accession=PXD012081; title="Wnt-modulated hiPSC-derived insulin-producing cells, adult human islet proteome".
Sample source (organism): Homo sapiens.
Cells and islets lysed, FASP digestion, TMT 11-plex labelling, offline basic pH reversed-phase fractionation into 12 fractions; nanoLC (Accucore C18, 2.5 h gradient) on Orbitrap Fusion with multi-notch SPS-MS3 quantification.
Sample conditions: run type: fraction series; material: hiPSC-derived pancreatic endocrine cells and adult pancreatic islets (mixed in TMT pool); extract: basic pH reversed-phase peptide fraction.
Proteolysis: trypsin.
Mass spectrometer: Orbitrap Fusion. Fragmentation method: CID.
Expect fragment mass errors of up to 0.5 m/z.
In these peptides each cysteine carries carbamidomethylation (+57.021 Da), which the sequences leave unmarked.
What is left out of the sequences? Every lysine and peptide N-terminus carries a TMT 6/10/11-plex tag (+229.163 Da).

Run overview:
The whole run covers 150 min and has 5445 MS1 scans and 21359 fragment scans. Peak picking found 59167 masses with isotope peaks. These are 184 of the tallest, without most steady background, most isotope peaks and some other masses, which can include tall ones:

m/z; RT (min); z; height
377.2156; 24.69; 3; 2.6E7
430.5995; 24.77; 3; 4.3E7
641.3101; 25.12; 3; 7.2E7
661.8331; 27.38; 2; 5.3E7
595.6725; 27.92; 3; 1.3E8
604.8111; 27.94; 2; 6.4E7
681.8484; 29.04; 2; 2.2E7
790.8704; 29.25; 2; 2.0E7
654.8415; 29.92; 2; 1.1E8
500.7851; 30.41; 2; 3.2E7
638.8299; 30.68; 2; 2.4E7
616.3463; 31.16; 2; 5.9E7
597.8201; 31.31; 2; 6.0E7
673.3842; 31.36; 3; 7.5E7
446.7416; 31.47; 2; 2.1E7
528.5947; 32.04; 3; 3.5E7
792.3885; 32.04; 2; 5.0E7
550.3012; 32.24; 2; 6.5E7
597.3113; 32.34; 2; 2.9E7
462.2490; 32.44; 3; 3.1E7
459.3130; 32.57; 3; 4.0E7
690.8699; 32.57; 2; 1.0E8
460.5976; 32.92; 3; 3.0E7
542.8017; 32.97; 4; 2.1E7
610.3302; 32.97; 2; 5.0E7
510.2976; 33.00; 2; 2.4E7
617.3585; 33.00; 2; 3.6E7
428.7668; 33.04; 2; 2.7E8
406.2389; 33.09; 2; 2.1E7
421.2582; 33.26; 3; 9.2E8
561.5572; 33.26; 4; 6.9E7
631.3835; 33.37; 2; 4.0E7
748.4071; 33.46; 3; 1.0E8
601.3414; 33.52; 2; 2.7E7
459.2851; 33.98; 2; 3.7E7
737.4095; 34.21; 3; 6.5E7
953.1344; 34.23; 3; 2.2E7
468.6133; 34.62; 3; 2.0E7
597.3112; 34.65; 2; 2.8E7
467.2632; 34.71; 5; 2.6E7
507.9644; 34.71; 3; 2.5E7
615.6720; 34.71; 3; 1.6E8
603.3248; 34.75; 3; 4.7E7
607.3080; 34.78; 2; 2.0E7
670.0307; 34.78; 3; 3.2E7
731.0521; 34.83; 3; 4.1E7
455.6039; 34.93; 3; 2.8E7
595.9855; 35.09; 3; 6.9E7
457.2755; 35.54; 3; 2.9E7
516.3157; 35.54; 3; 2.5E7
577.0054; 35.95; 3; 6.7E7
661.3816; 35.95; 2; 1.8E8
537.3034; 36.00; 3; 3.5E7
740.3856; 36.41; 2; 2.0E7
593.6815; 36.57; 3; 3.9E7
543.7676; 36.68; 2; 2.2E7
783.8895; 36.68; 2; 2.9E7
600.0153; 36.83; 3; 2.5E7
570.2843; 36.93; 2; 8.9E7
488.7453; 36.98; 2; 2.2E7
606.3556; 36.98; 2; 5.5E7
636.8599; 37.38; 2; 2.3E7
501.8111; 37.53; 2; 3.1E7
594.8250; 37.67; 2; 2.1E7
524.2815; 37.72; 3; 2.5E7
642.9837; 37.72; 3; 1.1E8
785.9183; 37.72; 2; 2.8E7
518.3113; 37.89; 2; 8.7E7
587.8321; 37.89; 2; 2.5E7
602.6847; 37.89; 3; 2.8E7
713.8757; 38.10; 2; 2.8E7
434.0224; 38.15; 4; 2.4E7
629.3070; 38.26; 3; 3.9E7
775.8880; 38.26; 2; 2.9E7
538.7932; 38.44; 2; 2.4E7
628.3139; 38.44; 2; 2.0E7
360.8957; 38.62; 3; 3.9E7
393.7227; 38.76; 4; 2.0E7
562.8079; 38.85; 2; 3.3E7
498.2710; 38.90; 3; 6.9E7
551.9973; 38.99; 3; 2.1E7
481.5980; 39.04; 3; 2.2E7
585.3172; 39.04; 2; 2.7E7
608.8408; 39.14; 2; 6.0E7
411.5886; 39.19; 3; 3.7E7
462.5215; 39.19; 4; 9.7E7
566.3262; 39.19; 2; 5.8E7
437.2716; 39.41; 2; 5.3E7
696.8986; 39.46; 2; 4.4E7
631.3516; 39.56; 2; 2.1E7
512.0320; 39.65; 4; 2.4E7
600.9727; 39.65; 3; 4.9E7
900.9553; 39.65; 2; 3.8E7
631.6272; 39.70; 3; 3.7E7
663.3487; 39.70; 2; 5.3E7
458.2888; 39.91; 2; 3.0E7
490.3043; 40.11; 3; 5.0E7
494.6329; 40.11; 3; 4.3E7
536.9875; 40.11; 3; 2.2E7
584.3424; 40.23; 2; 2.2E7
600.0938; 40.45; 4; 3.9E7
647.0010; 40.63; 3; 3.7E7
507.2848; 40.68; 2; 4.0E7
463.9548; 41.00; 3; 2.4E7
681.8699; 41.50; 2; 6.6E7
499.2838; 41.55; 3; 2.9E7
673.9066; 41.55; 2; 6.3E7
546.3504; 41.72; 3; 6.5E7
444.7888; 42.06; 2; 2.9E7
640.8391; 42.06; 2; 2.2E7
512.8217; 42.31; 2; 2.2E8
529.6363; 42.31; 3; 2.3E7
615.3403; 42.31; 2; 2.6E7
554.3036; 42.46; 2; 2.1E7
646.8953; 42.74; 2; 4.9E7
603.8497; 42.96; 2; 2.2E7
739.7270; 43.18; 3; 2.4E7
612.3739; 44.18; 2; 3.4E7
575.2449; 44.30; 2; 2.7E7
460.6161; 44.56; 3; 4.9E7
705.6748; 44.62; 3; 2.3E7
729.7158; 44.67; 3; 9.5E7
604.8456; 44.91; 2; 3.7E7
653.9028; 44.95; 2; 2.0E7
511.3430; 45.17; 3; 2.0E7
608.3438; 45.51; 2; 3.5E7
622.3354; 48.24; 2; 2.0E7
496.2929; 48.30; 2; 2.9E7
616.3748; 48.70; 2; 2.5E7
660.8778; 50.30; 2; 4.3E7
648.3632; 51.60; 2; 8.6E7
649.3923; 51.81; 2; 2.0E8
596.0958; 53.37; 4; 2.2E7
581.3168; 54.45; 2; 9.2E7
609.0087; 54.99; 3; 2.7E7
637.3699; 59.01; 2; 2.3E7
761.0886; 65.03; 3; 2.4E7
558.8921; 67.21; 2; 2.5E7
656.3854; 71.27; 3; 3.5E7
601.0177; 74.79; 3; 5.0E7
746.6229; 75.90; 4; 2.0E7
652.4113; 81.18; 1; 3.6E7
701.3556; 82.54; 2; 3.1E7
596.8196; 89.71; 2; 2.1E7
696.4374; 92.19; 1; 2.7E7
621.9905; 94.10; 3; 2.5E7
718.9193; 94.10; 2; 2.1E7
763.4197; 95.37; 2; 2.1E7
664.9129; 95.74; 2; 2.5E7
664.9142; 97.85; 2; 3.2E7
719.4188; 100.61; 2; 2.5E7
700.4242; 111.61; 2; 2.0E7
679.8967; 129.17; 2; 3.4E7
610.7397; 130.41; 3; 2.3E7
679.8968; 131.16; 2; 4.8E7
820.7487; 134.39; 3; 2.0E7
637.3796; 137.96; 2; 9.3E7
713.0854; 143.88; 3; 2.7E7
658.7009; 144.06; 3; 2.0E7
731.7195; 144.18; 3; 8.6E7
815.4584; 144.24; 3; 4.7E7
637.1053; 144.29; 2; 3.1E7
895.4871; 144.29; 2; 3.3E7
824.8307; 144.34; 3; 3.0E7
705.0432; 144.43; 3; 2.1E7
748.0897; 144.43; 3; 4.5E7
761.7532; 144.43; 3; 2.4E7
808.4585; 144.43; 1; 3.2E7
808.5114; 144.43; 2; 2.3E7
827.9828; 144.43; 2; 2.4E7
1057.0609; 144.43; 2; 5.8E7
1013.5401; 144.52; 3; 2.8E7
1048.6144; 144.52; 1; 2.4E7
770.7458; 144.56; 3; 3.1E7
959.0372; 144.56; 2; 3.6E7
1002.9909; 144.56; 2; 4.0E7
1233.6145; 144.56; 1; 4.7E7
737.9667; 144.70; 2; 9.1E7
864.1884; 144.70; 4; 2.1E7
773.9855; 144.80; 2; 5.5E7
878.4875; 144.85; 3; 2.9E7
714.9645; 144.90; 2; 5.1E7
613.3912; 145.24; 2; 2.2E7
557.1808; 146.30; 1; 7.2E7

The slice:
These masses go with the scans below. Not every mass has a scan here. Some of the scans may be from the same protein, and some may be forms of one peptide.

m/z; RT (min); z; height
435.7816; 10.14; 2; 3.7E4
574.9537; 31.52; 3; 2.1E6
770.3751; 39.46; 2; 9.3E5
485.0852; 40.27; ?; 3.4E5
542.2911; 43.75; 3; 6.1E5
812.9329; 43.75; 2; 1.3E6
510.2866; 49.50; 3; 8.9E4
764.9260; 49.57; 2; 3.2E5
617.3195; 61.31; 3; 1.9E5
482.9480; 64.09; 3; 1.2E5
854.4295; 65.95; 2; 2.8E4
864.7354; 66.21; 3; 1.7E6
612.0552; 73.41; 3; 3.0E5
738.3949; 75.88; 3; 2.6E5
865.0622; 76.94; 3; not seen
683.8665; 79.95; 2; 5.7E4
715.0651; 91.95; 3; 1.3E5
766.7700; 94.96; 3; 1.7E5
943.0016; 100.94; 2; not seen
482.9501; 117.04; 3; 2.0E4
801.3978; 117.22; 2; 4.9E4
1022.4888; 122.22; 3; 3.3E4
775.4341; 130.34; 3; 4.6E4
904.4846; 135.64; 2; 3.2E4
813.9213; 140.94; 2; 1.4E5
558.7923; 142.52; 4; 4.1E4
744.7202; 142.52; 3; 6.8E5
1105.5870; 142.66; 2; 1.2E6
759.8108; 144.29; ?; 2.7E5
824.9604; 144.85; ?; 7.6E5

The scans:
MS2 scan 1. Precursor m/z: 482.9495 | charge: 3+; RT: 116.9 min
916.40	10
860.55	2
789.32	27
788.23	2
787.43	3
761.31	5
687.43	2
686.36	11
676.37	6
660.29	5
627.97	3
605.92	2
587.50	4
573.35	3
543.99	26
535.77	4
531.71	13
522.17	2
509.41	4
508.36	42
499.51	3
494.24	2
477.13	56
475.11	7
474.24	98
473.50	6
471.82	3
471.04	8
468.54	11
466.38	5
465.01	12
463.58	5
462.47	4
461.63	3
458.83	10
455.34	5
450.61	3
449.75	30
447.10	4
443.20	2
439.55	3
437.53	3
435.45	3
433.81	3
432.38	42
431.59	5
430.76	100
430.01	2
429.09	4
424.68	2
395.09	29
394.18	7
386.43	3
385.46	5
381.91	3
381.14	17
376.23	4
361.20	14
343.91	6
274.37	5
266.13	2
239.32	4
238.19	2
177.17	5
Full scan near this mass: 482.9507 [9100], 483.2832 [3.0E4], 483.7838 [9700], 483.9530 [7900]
Sequences that fit:
  TELLTEVASVR | 99%
Protein: Ankyrin-2 (ANK2, Q01484)
Ion assignments: 274.37 is y2, 361.20 is y3, 381.14 is y7^2, 432.38 is y4, 449.75 is b6-H2O^2, 458.83 is b6^2, 477.13 is p-H2O^3, 508.36 is b7^2, 543.99 is b8^2, 573.35 is b3, 660.29 is y6, 686.36 is b4, 687.43 is b4 13C, 787.43 is b5, 916.40 is b6

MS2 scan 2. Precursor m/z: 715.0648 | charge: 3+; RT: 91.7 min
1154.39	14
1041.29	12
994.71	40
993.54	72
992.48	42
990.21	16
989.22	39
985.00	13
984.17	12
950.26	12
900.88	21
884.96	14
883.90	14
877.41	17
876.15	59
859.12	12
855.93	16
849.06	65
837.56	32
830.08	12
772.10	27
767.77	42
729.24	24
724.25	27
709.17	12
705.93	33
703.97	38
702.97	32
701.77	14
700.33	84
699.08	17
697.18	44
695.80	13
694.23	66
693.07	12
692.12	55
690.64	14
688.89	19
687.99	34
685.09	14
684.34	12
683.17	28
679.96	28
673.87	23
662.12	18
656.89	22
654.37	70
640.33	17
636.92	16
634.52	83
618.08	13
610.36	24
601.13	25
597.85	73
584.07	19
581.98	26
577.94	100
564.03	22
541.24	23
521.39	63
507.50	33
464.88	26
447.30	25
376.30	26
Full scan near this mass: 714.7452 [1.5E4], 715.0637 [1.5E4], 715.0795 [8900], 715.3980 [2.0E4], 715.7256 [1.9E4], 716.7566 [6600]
Sequences that fit:
  VREEGQLILFQNTPNR | 99%
Protein: 85/88 kDa calcium-independent phospholipase A2 (PLA2G6, O60733)
Ion assignments: 464.88 is b6^2, 521.39 is b7^2, 577.94 is b8^2, 601.13 is y5, 634.52 is b9^2, 699.08 is b10-H2O^2, 709.17 is p-H2O^3, 729.24 is y6, 772.10 is b11^2, 830.08 is y14^2, 876.15 is y7, 985.00 is b15^2

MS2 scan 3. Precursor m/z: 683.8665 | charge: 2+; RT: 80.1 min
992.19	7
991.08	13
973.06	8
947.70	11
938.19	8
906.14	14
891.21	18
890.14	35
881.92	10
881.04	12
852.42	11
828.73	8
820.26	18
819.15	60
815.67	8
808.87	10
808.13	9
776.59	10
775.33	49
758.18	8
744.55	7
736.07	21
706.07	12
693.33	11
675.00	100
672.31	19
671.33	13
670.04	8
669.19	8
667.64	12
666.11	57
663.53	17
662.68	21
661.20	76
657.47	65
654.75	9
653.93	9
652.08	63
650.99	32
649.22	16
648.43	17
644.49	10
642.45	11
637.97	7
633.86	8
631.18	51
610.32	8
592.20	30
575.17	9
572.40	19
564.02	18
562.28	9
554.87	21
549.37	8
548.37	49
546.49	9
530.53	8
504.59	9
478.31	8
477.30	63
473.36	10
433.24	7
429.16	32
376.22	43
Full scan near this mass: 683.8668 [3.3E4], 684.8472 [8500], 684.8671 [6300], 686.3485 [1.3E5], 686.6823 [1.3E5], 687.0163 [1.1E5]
Sequences that fit: unassigned

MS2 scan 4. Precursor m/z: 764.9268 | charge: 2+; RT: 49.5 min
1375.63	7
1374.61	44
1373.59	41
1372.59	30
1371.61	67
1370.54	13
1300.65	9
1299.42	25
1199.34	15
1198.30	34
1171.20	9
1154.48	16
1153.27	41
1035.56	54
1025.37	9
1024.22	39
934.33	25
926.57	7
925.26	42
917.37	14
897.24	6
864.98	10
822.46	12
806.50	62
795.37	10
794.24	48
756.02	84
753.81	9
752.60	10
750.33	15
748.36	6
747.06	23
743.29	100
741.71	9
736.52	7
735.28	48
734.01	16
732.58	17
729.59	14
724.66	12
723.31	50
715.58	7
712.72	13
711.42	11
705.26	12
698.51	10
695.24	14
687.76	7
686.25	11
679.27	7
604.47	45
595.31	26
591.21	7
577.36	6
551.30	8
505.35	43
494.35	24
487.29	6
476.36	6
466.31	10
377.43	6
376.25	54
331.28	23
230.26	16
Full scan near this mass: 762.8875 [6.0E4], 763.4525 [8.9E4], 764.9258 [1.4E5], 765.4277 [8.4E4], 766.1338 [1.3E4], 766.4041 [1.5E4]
Sequences that fit:
  TYTQAMVEK | 99%
Protein: Protein FAM151A (FAM151A, Q8WW52)
Ion assignments: 331.28 is b1, 376.25 is y1, 377.43 is y1 13C, 466.31 is a2, 476.36 is b2-H2O, 487.29 is y2-H2O, 494.35 is b2, 505.35 is y2, 577.36 is b3-H2O, 595.31 is b3, 604.47 is y3, 705.26 is b4-H2O, 723.31 is b4, 735.28 is y4, 756.02 is p-H2O^2, 794.24 is b5, 795.37 is b5 13C, 806.50 is y5, 917.37 is y6-NH3, 925.26 is b6, 934.33 is y6, 1035.56 is y7, 1198.30 is y8, 1199.34 is y8 13C

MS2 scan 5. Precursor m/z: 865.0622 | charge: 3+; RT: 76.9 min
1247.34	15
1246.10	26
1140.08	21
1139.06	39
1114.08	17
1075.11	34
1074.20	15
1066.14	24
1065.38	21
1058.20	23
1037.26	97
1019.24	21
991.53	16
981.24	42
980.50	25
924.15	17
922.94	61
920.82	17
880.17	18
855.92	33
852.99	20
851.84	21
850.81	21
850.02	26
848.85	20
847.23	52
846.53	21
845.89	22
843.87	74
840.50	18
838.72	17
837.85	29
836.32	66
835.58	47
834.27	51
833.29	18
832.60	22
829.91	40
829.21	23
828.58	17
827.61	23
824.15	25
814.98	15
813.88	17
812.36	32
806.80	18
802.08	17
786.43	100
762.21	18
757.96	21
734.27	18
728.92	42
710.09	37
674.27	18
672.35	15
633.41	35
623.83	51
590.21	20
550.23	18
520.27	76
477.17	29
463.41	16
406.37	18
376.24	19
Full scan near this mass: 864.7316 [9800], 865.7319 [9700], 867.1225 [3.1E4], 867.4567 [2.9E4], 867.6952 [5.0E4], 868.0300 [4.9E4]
Sequences that fit:
  HTGCCGDN(deam)DPIDVCEIGSK | 25%
  HTGCCGDNDPIDVCEIGSK picked at isotope +1 | 5%
Deamidation and a 13C precursor both add about 1 Da.
Protein: Inorganic pyrophosphatase (PPA1, Q15181), if the peptide is right
Ion assignments under the best match: 376.24 is y1, 463.41 is y2, 520.27 is y3, 633.41 is y4, 674.27 is y10^2, 836.32 is b13^2, 846.53 is y13^2, 981.24 is b15^2, 1037.26 is b16^2, 1066.14 is b17^2, 1114.08 is y18^2

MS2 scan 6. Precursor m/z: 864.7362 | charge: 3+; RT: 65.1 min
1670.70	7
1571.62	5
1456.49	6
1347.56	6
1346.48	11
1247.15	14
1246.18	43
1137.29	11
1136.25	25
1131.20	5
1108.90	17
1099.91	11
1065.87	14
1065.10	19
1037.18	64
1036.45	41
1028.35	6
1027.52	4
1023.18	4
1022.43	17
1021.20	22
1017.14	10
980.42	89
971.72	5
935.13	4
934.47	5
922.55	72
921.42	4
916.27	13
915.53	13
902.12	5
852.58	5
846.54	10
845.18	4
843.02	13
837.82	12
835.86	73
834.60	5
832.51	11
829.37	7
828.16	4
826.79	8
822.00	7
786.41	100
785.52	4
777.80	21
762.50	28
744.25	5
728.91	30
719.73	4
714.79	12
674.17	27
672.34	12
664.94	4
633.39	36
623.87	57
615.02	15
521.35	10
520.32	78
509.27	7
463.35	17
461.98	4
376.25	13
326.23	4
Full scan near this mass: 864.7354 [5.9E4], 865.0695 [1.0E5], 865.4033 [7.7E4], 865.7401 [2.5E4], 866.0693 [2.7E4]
Sequences that fit:
  HTGCCGDNDPIDVCEIGSK | 99%
Protein: Inorganic pyrophosphatase (PPA1, Q15181)
Ion assignments: 376.25 is y1, 461.98 is y6^2, 463.35 is y2, 509.27 is b7^2, 520.32 is y3, 521.35 is y3 13C, 623.87 is b9^2, 633.39 is y4, 664.94 is y10-H2O^2, 672.34 is b10^2, 674.17 is y10^2, 719.73 is b11-H2O^2, 728.91 is b11^2, 762.50 is y5, 777.80 is b12-NH3^2 or b12-H2O^2, 786.41 is b12^2, 826.79 is b13-H2O^2, 835.86 is b13^2, 845.18 is b5, 916.27 is b14^2, 922.55 is y6, 980.42 is b15^2, 1017.14 is b7, 1037.18 is b16^2, 1099.91 is b18-H2O^2, 1108.90 is b18^2, 1346.48 is y10, 1347.56 is y10 13C, 1456.49 is b11, 1571.62 is b12, 1670.70 is b13

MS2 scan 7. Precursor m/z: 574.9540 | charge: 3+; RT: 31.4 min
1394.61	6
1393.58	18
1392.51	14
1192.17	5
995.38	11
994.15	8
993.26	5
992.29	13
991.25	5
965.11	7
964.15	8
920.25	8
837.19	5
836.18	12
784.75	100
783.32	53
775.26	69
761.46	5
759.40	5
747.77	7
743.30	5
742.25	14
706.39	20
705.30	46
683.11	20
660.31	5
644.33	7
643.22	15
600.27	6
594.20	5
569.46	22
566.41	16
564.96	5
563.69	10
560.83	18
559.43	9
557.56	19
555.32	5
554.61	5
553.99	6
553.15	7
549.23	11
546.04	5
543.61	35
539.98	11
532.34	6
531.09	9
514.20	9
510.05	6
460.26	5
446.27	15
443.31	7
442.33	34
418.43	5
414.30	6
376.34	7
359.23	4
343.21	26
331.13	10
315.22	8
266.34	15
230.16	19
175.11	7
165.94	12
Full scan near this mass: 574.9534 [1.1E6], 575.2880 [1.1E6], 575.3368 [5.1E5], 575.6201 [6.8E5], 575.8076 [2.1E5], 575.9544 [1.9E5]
Sequences that fit:
  ESMQMQVEAERR | 99%
Protein: Stomatin-like protein 2, mitochondrial (STOML2, Q9UJZ1)
Ion assignments: 165.94 is y2^2, 175.11 is y1, 266.34 is y4^2, 331.13 is y2, 359.23 is b1, 446.27 is b2, 460.26 is y3, 514.20 is y4-NH3, 531.09 is y4, 532.34 is b7^2, 549.23 is a3, 643.22 is y5-NH3, 644.33 is y5-NH3 13C, 660.31 is y5, 683.11 is y11^2, 705.30 is b4, 706.39 is b4 13C, 742.25 is y6-NH3, 743.30 is y6-NH3 13C, 759.40 is y6, 775.26 is b11^2, 836.18 is b5, 837.19 is b5 13C, 964.15 is b6, 1392.51 is b10

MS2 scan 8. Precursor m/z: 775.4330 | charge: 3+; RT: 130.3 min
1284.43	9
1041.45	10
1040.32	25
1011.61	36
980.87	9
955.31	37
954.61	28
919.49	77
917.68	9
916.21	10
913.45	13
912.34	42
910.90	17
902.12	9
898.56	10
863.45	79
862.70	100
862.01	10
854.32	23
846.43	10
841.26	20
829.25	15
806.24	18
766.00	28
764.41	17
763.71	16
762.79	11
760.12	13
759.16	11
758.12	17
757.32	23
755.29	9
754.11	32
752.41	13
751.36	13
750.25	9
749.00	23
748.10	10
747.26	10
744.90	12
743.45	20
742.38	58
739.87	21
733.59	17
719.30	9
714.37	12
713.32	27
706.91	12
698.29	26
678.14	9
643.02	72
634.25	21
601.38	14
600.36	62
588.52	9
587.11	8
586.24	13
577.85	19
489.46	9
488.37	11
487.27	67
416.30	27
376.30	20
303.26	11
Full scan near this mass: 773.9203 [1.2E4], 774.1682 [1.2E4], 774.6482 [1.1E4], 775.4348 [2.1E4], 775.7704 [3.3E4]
Sequences that fit:
  QLETQNNNLQAQILALQR | 99%
Protein: Girdin (CCDC88A, Q3V6T2)
Ion assignments: 303.26 is y2, 416.30 is y3, 487.27 is y4, 488.37 is y4 13C, 600.36 is y5 or b3, 643.02 is b9^2, 706.91 is b10^2, 713.32 is y6, 714.37 is y6 13C, 742.38 is b11^2, 806.24 is b12^2, 829.25 is b5, 841.26 is y7, 862.70 is y15^2 or b13^2, 912.34 is y8, 913.45 is y8 13C, 919.49 is b14^2, 955.31 is b15^2, 1011.61 is b16^2, 1284.43 is b9

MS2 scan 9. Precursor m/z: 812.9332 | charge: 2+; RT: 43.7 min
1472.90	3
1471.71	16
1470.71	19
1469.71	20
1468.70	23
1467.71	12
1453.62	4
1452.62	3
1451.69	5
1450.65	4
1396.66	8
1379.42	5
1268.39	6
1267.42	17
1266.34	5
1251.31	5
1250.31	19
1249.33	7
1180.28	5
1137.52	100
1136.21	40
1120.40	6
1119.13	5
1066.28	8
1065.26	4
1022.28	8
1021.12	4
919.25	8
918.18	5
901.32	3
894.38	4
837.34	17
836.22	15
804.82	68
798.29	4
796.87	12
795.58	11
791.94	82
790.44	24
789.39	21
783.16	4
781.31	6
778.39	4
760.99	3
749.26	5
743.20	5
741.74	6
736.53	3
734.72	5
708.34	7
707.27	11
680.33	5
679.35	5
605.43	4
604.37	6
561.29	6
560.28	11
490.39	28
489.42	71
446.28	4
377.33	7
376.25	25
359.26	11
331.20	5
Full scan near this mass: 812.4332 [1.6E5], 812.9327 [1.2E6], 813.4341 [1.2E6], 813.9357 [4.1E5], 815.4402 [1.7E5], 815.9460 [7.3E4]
Sequences that fit:
  ESNFEGQDIK | 99%
Protein: Ankyrin-2 (ANK2, Q01484)
Ion assignments: 331.20 is a1, 359.26 is b1, 376.25 is y1, 377.33 is y1 13C, 446.28 is b2, 489.42 is y2, 490.39 is y2 13C, 560.28 is b3, 604.37 is y3, 679.35 is a4, 707.27 is b4, 789.39 is y5, 804.82 is p-NH3^2, 836.22 is b5, 1136.21 is b8

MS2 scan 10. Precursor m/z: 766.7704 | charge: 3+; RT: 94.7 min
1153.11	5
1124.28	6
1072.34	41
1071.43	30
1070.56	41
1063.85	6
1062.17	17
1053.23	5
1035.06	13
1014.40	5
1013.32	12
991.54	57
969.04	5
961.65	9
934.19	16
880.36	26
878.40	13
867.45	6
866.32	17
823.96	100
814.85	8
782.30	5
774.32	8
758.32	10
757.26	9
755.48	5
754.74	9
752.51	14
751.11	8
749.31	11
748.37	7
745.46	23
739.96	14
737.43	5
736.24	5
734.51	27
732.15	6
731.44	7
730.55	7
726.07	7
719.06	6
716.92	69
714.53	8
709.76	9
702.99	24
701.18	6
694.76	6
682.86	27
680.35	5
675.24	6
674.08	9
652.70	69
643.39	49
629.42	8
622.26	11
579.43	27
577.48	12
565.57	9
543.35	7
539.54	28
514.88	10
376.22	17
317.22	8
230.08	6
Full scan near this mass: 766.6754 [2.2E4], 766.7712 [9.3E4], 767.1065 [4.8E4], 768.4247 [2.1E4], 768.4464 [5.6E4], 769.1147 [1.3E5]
Sequences that fit:
  SPEKQEQFVDLYK | 99%
Protein: Endoplasmic reticulum transmembrane helix translocase (ATP13A1, Q9HD20)
Ion assignments: 317.22 is b1, 376.22 is y1, 514.88 is b5^2, 543.35 is b3, 579.43 is b6^2, 643.39 is b7^2, 652.70 is y3, 716.92 is b8^2, 749.31 is y4-H2O, 814.85 is b10-H2O^2, 823.96 is b10^2, 866.32 is y5, 867.45 is y5 13C, 878.40 is y10^2, 880.36 is b11^2, 934.19 is y11-H2O^2, 991.54 is y12^2, 1013.32 is y6, 1014.40 is y6 13C

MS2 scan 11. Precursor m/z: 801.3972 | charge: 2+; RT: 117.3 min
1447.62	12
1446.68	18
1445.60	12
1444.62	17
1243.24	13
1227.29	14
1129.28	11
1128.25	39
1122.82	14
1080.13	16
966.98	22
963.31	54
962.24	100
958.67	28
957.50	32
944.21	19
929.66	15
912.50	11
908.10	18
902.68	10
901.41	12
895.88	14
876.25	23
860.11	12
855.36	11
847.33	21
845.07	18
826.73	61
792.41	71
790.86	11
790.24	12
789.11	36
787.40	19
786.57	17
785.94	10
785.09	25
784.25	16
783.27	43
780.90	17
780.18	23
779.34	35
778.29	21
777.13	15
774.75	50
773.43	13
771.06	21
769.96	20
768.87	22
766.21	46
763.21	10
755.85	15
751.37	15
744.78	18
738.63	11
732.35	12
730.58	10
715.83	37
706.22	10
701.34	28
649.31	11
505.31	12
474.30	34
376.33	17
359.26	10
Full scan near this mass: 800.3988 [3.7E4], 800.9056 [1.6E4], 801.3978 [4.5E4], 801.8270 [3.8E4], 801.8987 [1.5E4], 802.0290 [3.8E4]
Sequences that fit:
  EDTMTCLFLSR | 98%
Protein: ATPase MORC2 (MORC2, Q9Y6X9)
Ion assignments: 474.30 is b2, 706.22 is b4, 777.13 is y6-H2O, 789.11 is b5-H2O, 790.24 is b5-H2O 13C, 792.41 is p-H2O^2, 966.98 is b6, 1080.13 is b7, 1128.25 is y9, 1129.28 is y9 13C, 1227.29 is b8, 1243.24 is y10

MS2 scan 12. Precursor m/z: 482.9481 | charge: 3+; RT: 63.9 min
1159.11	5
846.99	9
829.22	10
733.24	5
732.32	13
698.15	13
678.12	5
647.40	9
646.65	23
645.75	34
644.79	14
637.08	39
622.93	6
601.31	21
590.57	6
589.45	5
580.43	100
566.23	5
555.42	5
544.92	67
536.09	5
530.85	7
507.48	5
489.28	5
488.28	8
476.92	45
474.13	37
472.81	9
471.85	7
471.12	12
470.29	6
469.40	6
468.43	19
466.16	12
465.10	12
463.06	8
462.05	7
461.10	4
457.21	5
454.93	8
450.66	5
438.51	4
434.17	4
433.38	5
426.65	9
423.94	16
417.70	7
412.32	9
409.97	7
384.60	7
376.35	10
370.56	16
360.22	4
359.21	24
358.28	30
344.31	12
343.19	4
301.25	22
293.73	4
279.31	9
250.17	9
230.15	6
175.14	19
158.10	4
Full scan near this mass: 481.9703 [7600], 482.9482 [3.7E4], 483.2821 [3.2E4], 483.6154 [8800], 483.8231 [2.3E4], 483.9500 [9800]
Sequences that fit:
  LRSEMIEAIR | 99%
Protein: Pumilio homolog 3 (PUM3, Q15397)
Ion assignments: 158.10 is y1-NH3, 175.14 is y1, 250.17 is b2^2, 293.73 is b3^2, 301.25 is y5^2, 343.19 is b1, 358.28 is b4^2 or y6-NH3^2, 423.94 is b5^2, 470.29 is y4-H2O, 476.92 is p-H2O^3, 488.28 is y4, 544.92 is b7^2, 580.43 is b8^2, 601.31 is y5, 637.08 is b9^2, 732.32 is y6, 733.24 is y6 13C

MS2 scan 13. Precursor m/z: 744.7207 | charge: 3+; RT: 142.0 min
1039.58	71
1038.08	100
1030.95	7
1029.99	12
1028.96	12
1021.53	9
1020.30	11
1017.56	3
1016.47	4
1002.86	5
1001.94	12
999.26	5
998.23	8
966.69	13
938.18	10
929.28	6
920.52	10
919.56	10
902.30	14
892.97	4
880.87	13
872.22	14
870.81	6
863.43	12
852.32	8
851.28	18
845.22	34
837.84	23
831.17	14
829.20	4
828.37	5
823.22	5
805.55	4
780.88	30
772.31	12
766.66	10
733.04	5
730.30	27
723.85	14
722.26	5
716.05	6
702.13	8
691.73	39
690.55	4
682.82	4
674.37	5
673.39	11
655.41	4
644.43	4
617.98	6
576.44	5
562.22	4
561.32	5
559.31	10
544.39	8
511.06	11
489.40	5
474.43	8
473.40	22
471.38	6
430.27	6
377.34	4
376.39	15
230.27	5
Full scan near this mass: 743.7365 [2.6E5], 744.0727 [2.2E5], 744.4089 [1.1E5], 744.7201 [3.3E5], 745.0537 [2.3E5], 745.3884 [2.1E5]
Sequences that fit:
  AEEYEFLTPVEEAPK and a sodium ion in place of a proton (+21.982 Da), position not fixed by the fragments | 90%
Protein: Rho GDP-dissociation inhibitor 1 (ARHGDIA, P52565)
Ion assignments: 376.39 is y1, 377.34 is y1 13C, 430.27 is b2, 473.40 is y2, 474.43 is y2 13C, 511.06 is y7^2, 544.39 is y3, 559.31 is b3, 561.32 is y8^2, 617.98 is y9^2, 673.39 is y4, 674.37 is y4 13C, 691.73 is y10^2, 722.26 is b4, 837.84 is y12^2, 845.22 is b12^2, 851.28 is b5, 852.32 is b5 13C, 880.87 is b13^2, 902.30 is y13^2, 966.69 is y14^2

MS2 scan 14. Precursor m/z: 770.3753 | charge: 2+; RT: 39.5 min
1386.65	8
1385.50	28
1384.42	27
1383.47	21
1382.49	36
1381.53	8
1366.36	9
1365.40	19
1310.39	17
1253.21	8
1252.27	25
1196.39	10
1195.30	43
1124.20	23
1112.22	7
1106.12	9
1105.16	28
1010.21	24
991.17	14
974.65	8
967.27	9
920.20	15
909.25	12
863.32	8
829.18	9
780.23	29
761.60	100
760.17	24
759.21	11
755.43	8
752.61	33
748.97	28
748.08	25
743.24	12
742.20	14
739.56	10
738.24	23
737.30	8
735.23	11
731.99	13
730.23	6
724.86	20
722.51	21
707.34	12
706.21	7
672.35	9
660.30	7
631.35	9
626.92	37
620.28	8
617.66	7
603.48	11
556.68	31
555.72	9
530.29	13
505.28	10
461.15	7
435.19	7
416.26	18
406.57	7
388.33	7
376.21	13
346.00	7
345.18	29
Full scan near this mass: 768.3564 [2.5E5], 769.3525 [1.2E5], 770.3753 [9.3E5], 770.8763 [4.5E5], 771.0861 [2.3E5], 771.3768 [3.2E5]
Sequences that fit:
  DANTECANFIR | 99%
Protein: Semaphorin-3D (SEMA3D, O95025)
Ion assignments: 345.18 is b1, 416.26 is b2, 435.19 is y3, 530.29 is b3, 620.28 is y5, 631.35 is b4, 742.20 is b5-H2O, 760.17 is b5, 761.60 is p-H2O^2, 780.23 is y6, 909.25 is y7, 920.20 is b6, 991.17 is b7, 1010.21 is y8, 1105.16 is b8, 1106.12 is b8 13C, 1124.20 is y9, 1195.30 is y10, 1196.39 is y10 13C, 1252.27 is b9, 1253.21 is b9 13C, 1365.40 is b10, 1366.36 is b10 13C

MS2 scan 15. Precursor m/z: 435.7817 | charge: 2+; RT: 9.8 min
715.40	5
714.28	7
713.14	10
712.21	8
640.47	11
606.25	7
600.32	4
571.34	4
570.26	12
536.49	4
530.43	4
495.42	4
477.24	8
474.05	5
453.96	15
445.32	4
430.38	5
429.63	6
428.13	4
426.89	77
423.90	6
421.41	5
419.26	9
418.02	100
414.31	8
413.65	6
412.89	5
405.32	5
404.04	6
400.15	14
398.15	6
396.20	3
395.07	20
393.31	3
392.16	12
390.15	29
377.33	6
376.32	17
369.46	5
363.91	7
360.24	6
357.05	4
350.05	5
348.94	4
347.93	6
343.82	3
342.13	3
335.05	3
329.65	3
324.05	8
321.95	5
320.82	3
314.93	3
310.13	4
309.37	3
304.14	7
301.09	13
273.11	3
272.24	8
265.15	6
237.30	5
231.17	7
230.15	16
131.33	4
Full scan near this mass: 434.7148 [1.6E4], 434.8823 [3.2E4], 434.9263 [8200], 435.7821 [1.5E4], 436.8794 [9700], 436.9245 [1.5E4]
Sequences that fit: none found

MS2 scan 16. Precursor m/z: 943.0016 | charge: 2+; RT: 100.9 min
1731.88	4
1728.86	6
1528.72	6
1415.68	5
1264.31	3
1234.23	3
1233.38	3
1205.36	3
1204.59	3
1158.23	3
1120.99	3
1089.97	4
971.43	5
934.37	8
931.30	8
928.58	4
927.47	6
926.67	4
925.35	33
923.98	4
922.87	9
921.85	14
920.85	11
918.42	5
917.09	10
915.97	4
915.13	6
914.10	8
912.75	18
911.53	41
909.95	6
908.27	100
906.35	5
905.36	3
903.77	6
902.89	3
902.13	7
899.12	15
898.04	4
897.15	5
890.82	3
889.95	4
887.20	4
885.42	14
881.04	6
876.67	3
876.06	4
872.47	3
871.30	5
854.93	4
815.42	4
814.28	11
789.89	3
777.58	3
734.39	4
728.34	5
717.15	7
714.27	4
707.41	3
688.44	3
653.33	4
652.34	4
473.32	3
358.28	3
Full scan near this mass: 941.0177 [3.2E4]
Sequences that fit:
  QIQESVTFASQVYR | 90%
Protein: Ankyrin-2 (ANK2, Q01484)
Ion assignments: 358.28 is b1, 652.34 is y5, 728.34 is b4, 971.43 is y8

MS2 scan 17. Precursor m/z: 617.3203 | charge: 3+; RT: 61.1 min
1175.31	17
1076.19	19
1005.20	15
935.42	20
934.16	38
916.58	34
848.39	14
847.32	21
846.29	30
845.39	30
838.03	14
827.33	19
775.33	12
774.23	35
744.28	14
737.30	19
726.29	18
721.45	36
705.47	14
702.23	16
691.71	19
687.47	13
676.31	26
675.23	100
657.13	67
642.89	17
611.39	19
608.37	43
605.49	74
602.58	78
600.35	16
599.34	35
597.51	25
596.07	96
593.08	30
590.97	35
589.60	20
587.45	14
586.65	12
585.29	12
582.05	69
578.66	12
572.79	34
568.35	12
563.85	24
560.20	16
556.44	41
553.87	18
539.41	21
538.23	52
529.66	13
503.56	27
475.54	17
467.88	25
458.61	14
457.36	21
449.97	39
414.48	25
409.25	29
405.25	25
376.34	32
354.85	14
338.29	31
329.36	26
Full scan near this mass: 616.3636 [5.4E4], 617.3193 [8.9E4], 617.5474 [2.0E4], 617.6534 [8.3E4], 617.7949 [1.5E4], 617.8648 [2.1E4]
Sequences that fit:
  INVTSTACVHEFSR | 99%
Protein: RAB11-binding protein RELCH (RELCH, Q9P260)
Ion assignments: 338.29 is y5^2, 409.25 is y3, 449.97 is b7-H2O^2, 457.36 is b2, 458.61 is b7^2 or y7-H2O^2, 467.88 is y7^2, 503.56 is y8^2 or y13^3, 538.23 is y4, 539.41 is y4 13C, 553.87 is y9^2, 556.44 is b3, 597.51 is y10^2, 611.39 is p-H2O^3, 657.13 is b10^2 or b4, 675.23 is y5, 676.31 is y5 13C, 721.45 is b11^2, 726.29 is b5-H2O, 744.28 is b5, 774.23 is y6, 775.33 is y6 13C, 827.33 is b6-H2O, 845.39 is b6, 916.58 is b7, 934.16 is y7, 1005.20 is y8

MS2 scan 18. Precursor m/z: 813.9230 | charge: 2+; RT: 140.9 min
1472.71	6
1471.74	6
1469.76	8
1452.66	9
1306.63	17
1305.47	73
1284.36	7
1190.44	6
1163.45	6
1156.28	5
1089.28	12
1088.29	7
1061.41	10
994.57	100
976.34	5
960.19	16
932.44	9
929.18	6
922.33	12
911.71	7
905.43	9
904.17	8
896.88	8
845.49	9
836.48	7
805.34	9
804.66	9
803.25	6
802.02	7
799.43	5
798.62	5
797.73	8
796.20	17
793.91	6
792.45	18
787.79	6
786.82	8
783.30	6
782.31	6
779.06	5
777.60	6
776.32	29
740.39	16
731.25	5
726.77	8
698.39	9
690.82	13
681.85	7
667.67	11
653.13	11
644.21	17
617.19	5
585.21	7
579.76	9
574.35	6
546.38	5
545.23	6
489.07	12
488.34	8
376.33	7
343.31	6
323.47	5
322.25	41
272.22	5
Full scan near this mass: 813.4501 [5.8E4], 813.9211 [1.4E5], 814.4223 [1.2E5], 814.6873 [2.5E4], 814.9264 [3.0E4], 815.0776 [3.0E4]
Sequences that fit:
  IQNIFSEEDFR | 99%
Protein: 2-oxoglutarate and iron-dependent oxygenase domain-containing protein 3 (OGFOD3, Q6PK18)
Ion assignments: 322.25 is y2, 343.31 is b1, 585.21 is b3, 698.39 is b4, 782.31 is y6, 804.66 is p-H2O^2, 845.49 is b5, 929.18 is y7, 932.44 is b6, 1061.41 is b7, 1156.28 is y9, 1190.44 is b8, 1284.36 is y10, 1305.47 is b9, 1306.63 is b9 13C, 1452.66 is b10

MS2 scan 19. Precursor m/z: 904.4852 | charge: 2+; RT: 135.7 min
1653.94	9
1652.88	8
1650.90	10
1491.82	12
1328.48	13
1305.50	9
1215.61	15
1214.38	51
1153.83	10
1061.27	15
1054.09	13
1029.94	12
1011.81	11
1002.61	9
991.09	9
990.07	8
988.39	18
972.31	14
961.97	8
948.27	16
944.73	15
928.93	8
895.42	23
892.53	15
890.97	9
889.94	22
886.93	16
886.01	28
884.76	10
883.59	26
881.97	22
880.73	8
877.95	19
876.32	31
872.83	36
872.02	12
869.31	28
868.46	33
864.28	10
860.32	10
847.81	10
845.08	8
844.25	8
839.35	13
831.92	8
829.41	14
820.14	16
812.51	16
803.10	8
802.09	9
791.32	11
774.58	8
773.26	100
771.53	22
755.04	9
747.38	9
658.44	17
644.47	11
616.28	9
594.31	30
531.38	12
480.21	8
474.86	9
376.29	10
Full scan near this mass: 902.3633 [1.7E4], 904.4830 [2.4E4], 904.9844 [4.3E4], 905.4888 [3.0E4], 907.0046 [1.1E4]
Sequences that fit:
  SYNPEQIMLSAAVR | 99%
Protein: Glycerophosphodiester phosphodiesterase domain-containing protein 5 (GDPD5, Q8WTR4)
Ion assignments: 480.21 is b2, 594.31 is b3, 616.28 is y6, 747.38 is y7, 802.09 is b5-H2O, 820.14 is b5, 860.32 is y8, 895.42 is p-H2O^2, 948.27 is b6, 988.39 is y9, 1061.27 is b7, 1214.38 is y11, 1305.50 is b9, 1328.48 is y12, 1491.82 is y13

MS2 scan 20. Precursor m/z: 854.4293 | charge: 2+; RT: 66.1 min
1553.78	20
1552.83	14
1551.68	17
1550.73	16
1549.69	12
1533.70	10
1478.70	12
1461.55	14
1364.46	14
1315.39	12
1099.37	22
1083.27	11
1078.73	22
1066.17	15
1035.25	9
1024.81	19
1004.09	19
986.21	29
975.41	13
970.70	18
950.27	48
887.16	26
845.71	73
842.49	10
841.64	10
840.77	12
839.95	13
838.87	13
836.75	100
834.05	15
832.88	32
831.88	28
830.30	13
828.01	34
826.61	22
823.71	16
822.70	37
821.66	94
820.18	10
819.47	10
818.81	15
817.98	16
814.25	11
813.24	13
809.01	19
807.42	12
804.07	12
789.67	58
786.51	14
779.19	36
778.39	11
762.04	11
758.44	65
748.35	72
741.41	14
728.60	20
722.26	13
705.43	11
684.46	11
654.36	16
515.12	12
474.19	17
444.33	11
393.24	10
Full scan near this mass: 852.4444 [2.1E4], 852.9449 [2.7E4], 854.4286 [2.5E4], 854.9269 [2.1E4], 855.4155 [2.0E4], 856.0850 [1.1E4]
Sequences that fit:
  NGNQDEVLSEAFR | 99%
Protein: Sentrin-specific protease 1 (SENP1, Q9P0U3)
Ion assignments: 393.24 is y3, 515.12 is b3, 654.36 is y11^2, 722.26 is y6, 758.44 is b5, 821.66 is y7, 822.70 is y7 13C, 845.71 is p-H2O^2, 887.16 is b6, 950.27 is y8, 986.21 is b7, 1099.37 is b8, 1315.39 is b10, 1364.46 is y12, 1533.70 is b12

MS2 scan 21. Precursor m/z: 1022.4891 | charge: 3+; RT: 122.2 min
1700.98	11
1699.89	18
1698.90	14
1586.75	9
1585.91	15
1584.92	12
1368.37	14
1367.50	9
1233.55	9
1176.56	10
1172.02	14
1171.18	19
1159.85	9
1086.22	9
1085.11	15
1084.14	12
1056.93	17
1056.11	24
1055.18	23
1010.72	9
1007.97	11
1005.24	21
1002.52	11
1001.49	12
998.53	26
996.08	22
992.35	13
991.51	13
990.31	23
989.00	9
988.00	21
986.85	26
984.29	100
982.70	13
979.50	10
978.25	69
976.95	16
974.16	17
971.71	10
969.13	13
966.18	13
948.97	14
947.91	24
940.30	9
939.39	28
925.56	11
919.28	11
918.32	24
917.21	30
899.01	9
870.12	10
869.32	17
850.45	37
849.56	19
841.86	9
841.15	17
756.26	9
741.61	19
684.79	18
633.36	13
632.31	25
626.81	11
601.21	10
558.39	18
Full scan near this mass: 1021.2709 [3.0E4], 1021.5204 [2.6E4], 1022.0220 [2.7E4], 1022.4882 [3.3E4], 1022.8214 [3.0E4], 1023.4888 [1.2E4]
Sequences that fit:
  SQLPTLEQDGGTQNPVSS(ph)PGMSQELR | 75%
  SQLPTLEQDGGTQNPVSSPGMS(ph)QELR | 5%
These differ only in where the modification sits.
Protein: Transcriptional coactivator YAP1 (YAP1, P46937), if the peptide is right
Ion assignments under the best match: 558.39 is b3, 632.31 is y5, 633.36 is y5 13C, 741.61 is y13^2, 756.26 is b5, 869.32 is b6, 917.21 is y8, 947.91 is b16^2, 998.53 is b7, 1171.18 is y10, 1172.02 is y10 13C, 1367.50 is y12, 1698.90 is b14, 1699.89 is b14 13C

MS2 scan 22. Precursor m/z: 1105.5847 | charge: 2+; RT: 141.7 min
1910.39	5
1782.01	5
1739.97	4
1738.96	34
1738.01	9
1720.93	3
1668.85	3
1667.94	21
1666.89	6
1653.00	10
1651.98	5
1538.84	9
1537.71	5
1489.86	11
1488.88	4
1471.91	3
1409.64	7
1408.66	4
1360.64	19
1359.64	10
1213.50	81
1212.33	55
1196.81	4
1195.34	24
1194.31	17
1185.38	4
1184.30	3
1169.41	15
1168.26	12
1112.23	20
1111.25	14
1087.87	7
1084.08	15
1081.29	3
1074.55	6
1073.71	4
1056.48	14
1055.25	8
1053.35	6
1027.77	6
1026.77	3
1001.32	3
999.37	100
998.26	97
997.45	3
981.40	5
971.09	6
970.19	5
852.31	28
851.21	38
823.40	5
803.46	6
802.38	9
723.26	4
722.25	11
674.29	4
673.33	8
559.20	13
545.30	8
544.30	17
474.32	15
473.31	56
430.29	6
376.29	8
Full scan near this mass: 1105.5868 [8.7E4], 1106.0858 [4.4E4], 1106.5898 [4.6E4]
Relative to scan 13, the neutral mass is about 21.99 Da lighter. Shared peaks include that scan's b2, b3, b4, b5, y1, y2, y3 and y4.
Sequences that fit:
  AEEYEFLTPVEEAPK | 99%
Protein: Rho GDP-dissociation inhibitor 1 (ARHGDIA, P52565)
Ion assignments: 376.29 is y1, 430.29 is b2, 473.31 is y2, 474.32 is y2 13C, 544.30 is y3, 559.20 is b3, 673.33 is y4, 674.29 is y4 13C, 722.25 is b4, 723.26 is b4 13C, 802.38 is y5, 803.46 is y5 13C, 823.40 is a5, 851.21 is b5, 970.19 is a6, 981.40 is y7-NH3, 998.26 is b6 or y7, 1111.25 is b7, 1194.31 is b8-H2O, 1212.33 is b8 or y9, 1359.64 is y10, 1408.66 is b10, 1537.71 is b11

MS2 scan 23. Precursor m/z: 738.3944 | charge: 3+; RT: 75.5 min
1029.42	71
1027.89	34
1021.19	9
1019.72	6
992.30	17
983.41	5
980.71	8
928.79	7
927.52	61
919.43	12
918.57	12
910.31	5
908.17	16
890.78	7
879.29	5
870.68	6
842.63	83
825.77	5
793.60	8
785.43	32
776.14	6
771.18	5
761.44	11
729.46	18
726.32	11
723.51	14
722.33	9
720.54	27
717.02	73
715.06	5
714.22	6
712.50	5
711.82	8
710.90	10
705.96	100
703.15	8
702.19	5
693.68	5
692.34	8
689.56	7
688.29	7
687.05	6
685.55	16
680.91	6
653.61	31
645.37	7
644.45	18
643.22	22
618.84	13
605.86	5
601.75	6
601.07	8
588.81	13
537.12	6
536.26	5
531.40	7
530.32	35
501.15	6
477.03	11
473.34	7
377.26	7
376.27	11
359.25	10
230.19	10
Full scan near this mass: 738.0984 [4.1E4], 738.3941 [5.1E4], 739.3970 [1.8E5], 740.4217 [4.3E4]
Sequences that fit:
  FWETDESSKDGPK | 99%
Protein: Pumilio homolog 1 (PUM1, Q14671)
Ion assignments: 359.25 is y1-NH3, 376.27 is y1, 473.34 is y2, 530.32 is y3, 531.40 is y3 13C, 588.81 is y7^2, 653.61 is y8^2, 692.34 is b3, 710.90 is y9^2, 761.44 is y10^2, 793.60 is b4, 842.63 is b10^2

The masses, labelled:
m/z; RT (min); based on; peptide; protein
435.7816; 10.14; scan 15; no label; -
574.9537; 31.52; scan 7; ESMQMQVEAERR; STOML2
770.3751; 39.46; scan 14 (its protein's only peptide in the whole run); DANTECANFIR; SEMA3D (rests on one peptide)
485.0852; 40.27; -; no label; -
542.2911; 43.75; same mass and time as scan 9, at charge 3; ESNFEGQDIK; ANK2
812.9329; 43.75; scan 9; ESNFEGQDIK; ANK2
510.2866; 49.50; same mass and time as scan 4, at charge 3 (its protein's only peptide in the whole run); TYTQAMVEK; FAM151A (rests on one peptide)
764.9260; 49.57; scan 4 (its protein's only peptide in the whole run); TYTQAMVEK; FAM151A (rests on one peptide)
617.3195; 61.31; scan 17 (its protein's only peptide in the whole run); INVTSTACVHEFSR; RELCH (rests on one peptide)
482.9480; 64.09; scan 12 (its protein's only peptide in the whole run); LRSEMIEAIR; PUM3 (rests on one peptide)
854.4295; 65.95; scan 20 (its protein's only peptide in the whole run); NGNQDEVLSEAFR; SENP1 (rests on one peptide)
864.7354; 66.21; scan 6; HTGCCGDNDPIDVCEIGSK; PPA1
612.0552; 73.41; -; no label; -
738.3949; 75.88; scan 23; FWETDESSKDGPK; PUM1
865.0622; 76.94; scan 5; HTGCCGDN(deam)DPIDVCEIGSK (only a guess); PPA1, if the peptide is right
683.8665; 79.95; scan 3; no label; -
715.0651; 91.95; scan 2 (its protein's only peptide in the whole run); VREEGQLILFQNTPNR; PLA2G6 (rests on one peptide)
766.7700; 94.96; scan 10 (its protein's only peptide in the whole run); SPEKQEQFVDLYK; ATP13A1 (rests on one peptide)
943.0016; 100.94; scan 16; QIQESVTFASQVYR; ANK2
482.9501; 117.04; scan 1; TELLTEVASVR; ANK2
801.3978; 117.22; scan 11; EDTMTCLFLSR; MORC2
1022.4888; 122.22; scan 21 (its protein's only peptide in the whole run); SQLPTLEQDGGTQNPVSS(ph)PGMSQELR (uncertain); YAP1, if the peptide is right (rests on one peptide)
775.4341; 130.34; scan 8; QLETQNNNLQAQILALQR; CCDC88A
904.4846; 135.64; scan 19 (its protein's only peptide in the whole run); SYNPEQIMLSAAVR; GDPD5 (rests on one peptide)
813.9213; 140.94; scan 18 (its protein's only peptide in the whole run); IQNIFSEEDFR; OGFOD3 (rests on one peptide)
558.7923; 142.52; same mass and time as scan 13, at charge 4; AEEYEFLTPVEEAPK plus a sodium ion in place of a proton (+21.982 Da), site not determined; ARHGDIA
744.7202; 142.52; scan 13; AEEYEFLTPVEEAPK plus a sodium ion in place of a proton (+21.982 Da), site not determined; ARHGDIA
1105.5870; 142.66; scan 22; AEEYEFLTPVEEAPK; ARHGDIA
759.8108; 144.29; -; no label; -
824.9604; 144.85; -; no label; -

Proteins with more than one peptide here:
- Scans 1, 9 and 16: 3 peptides of Ankyrin-2 (ANK2, Q01484). These scans cover residues 1306-1319, 2496-2506 and 2985-2994 of its 3957 residues.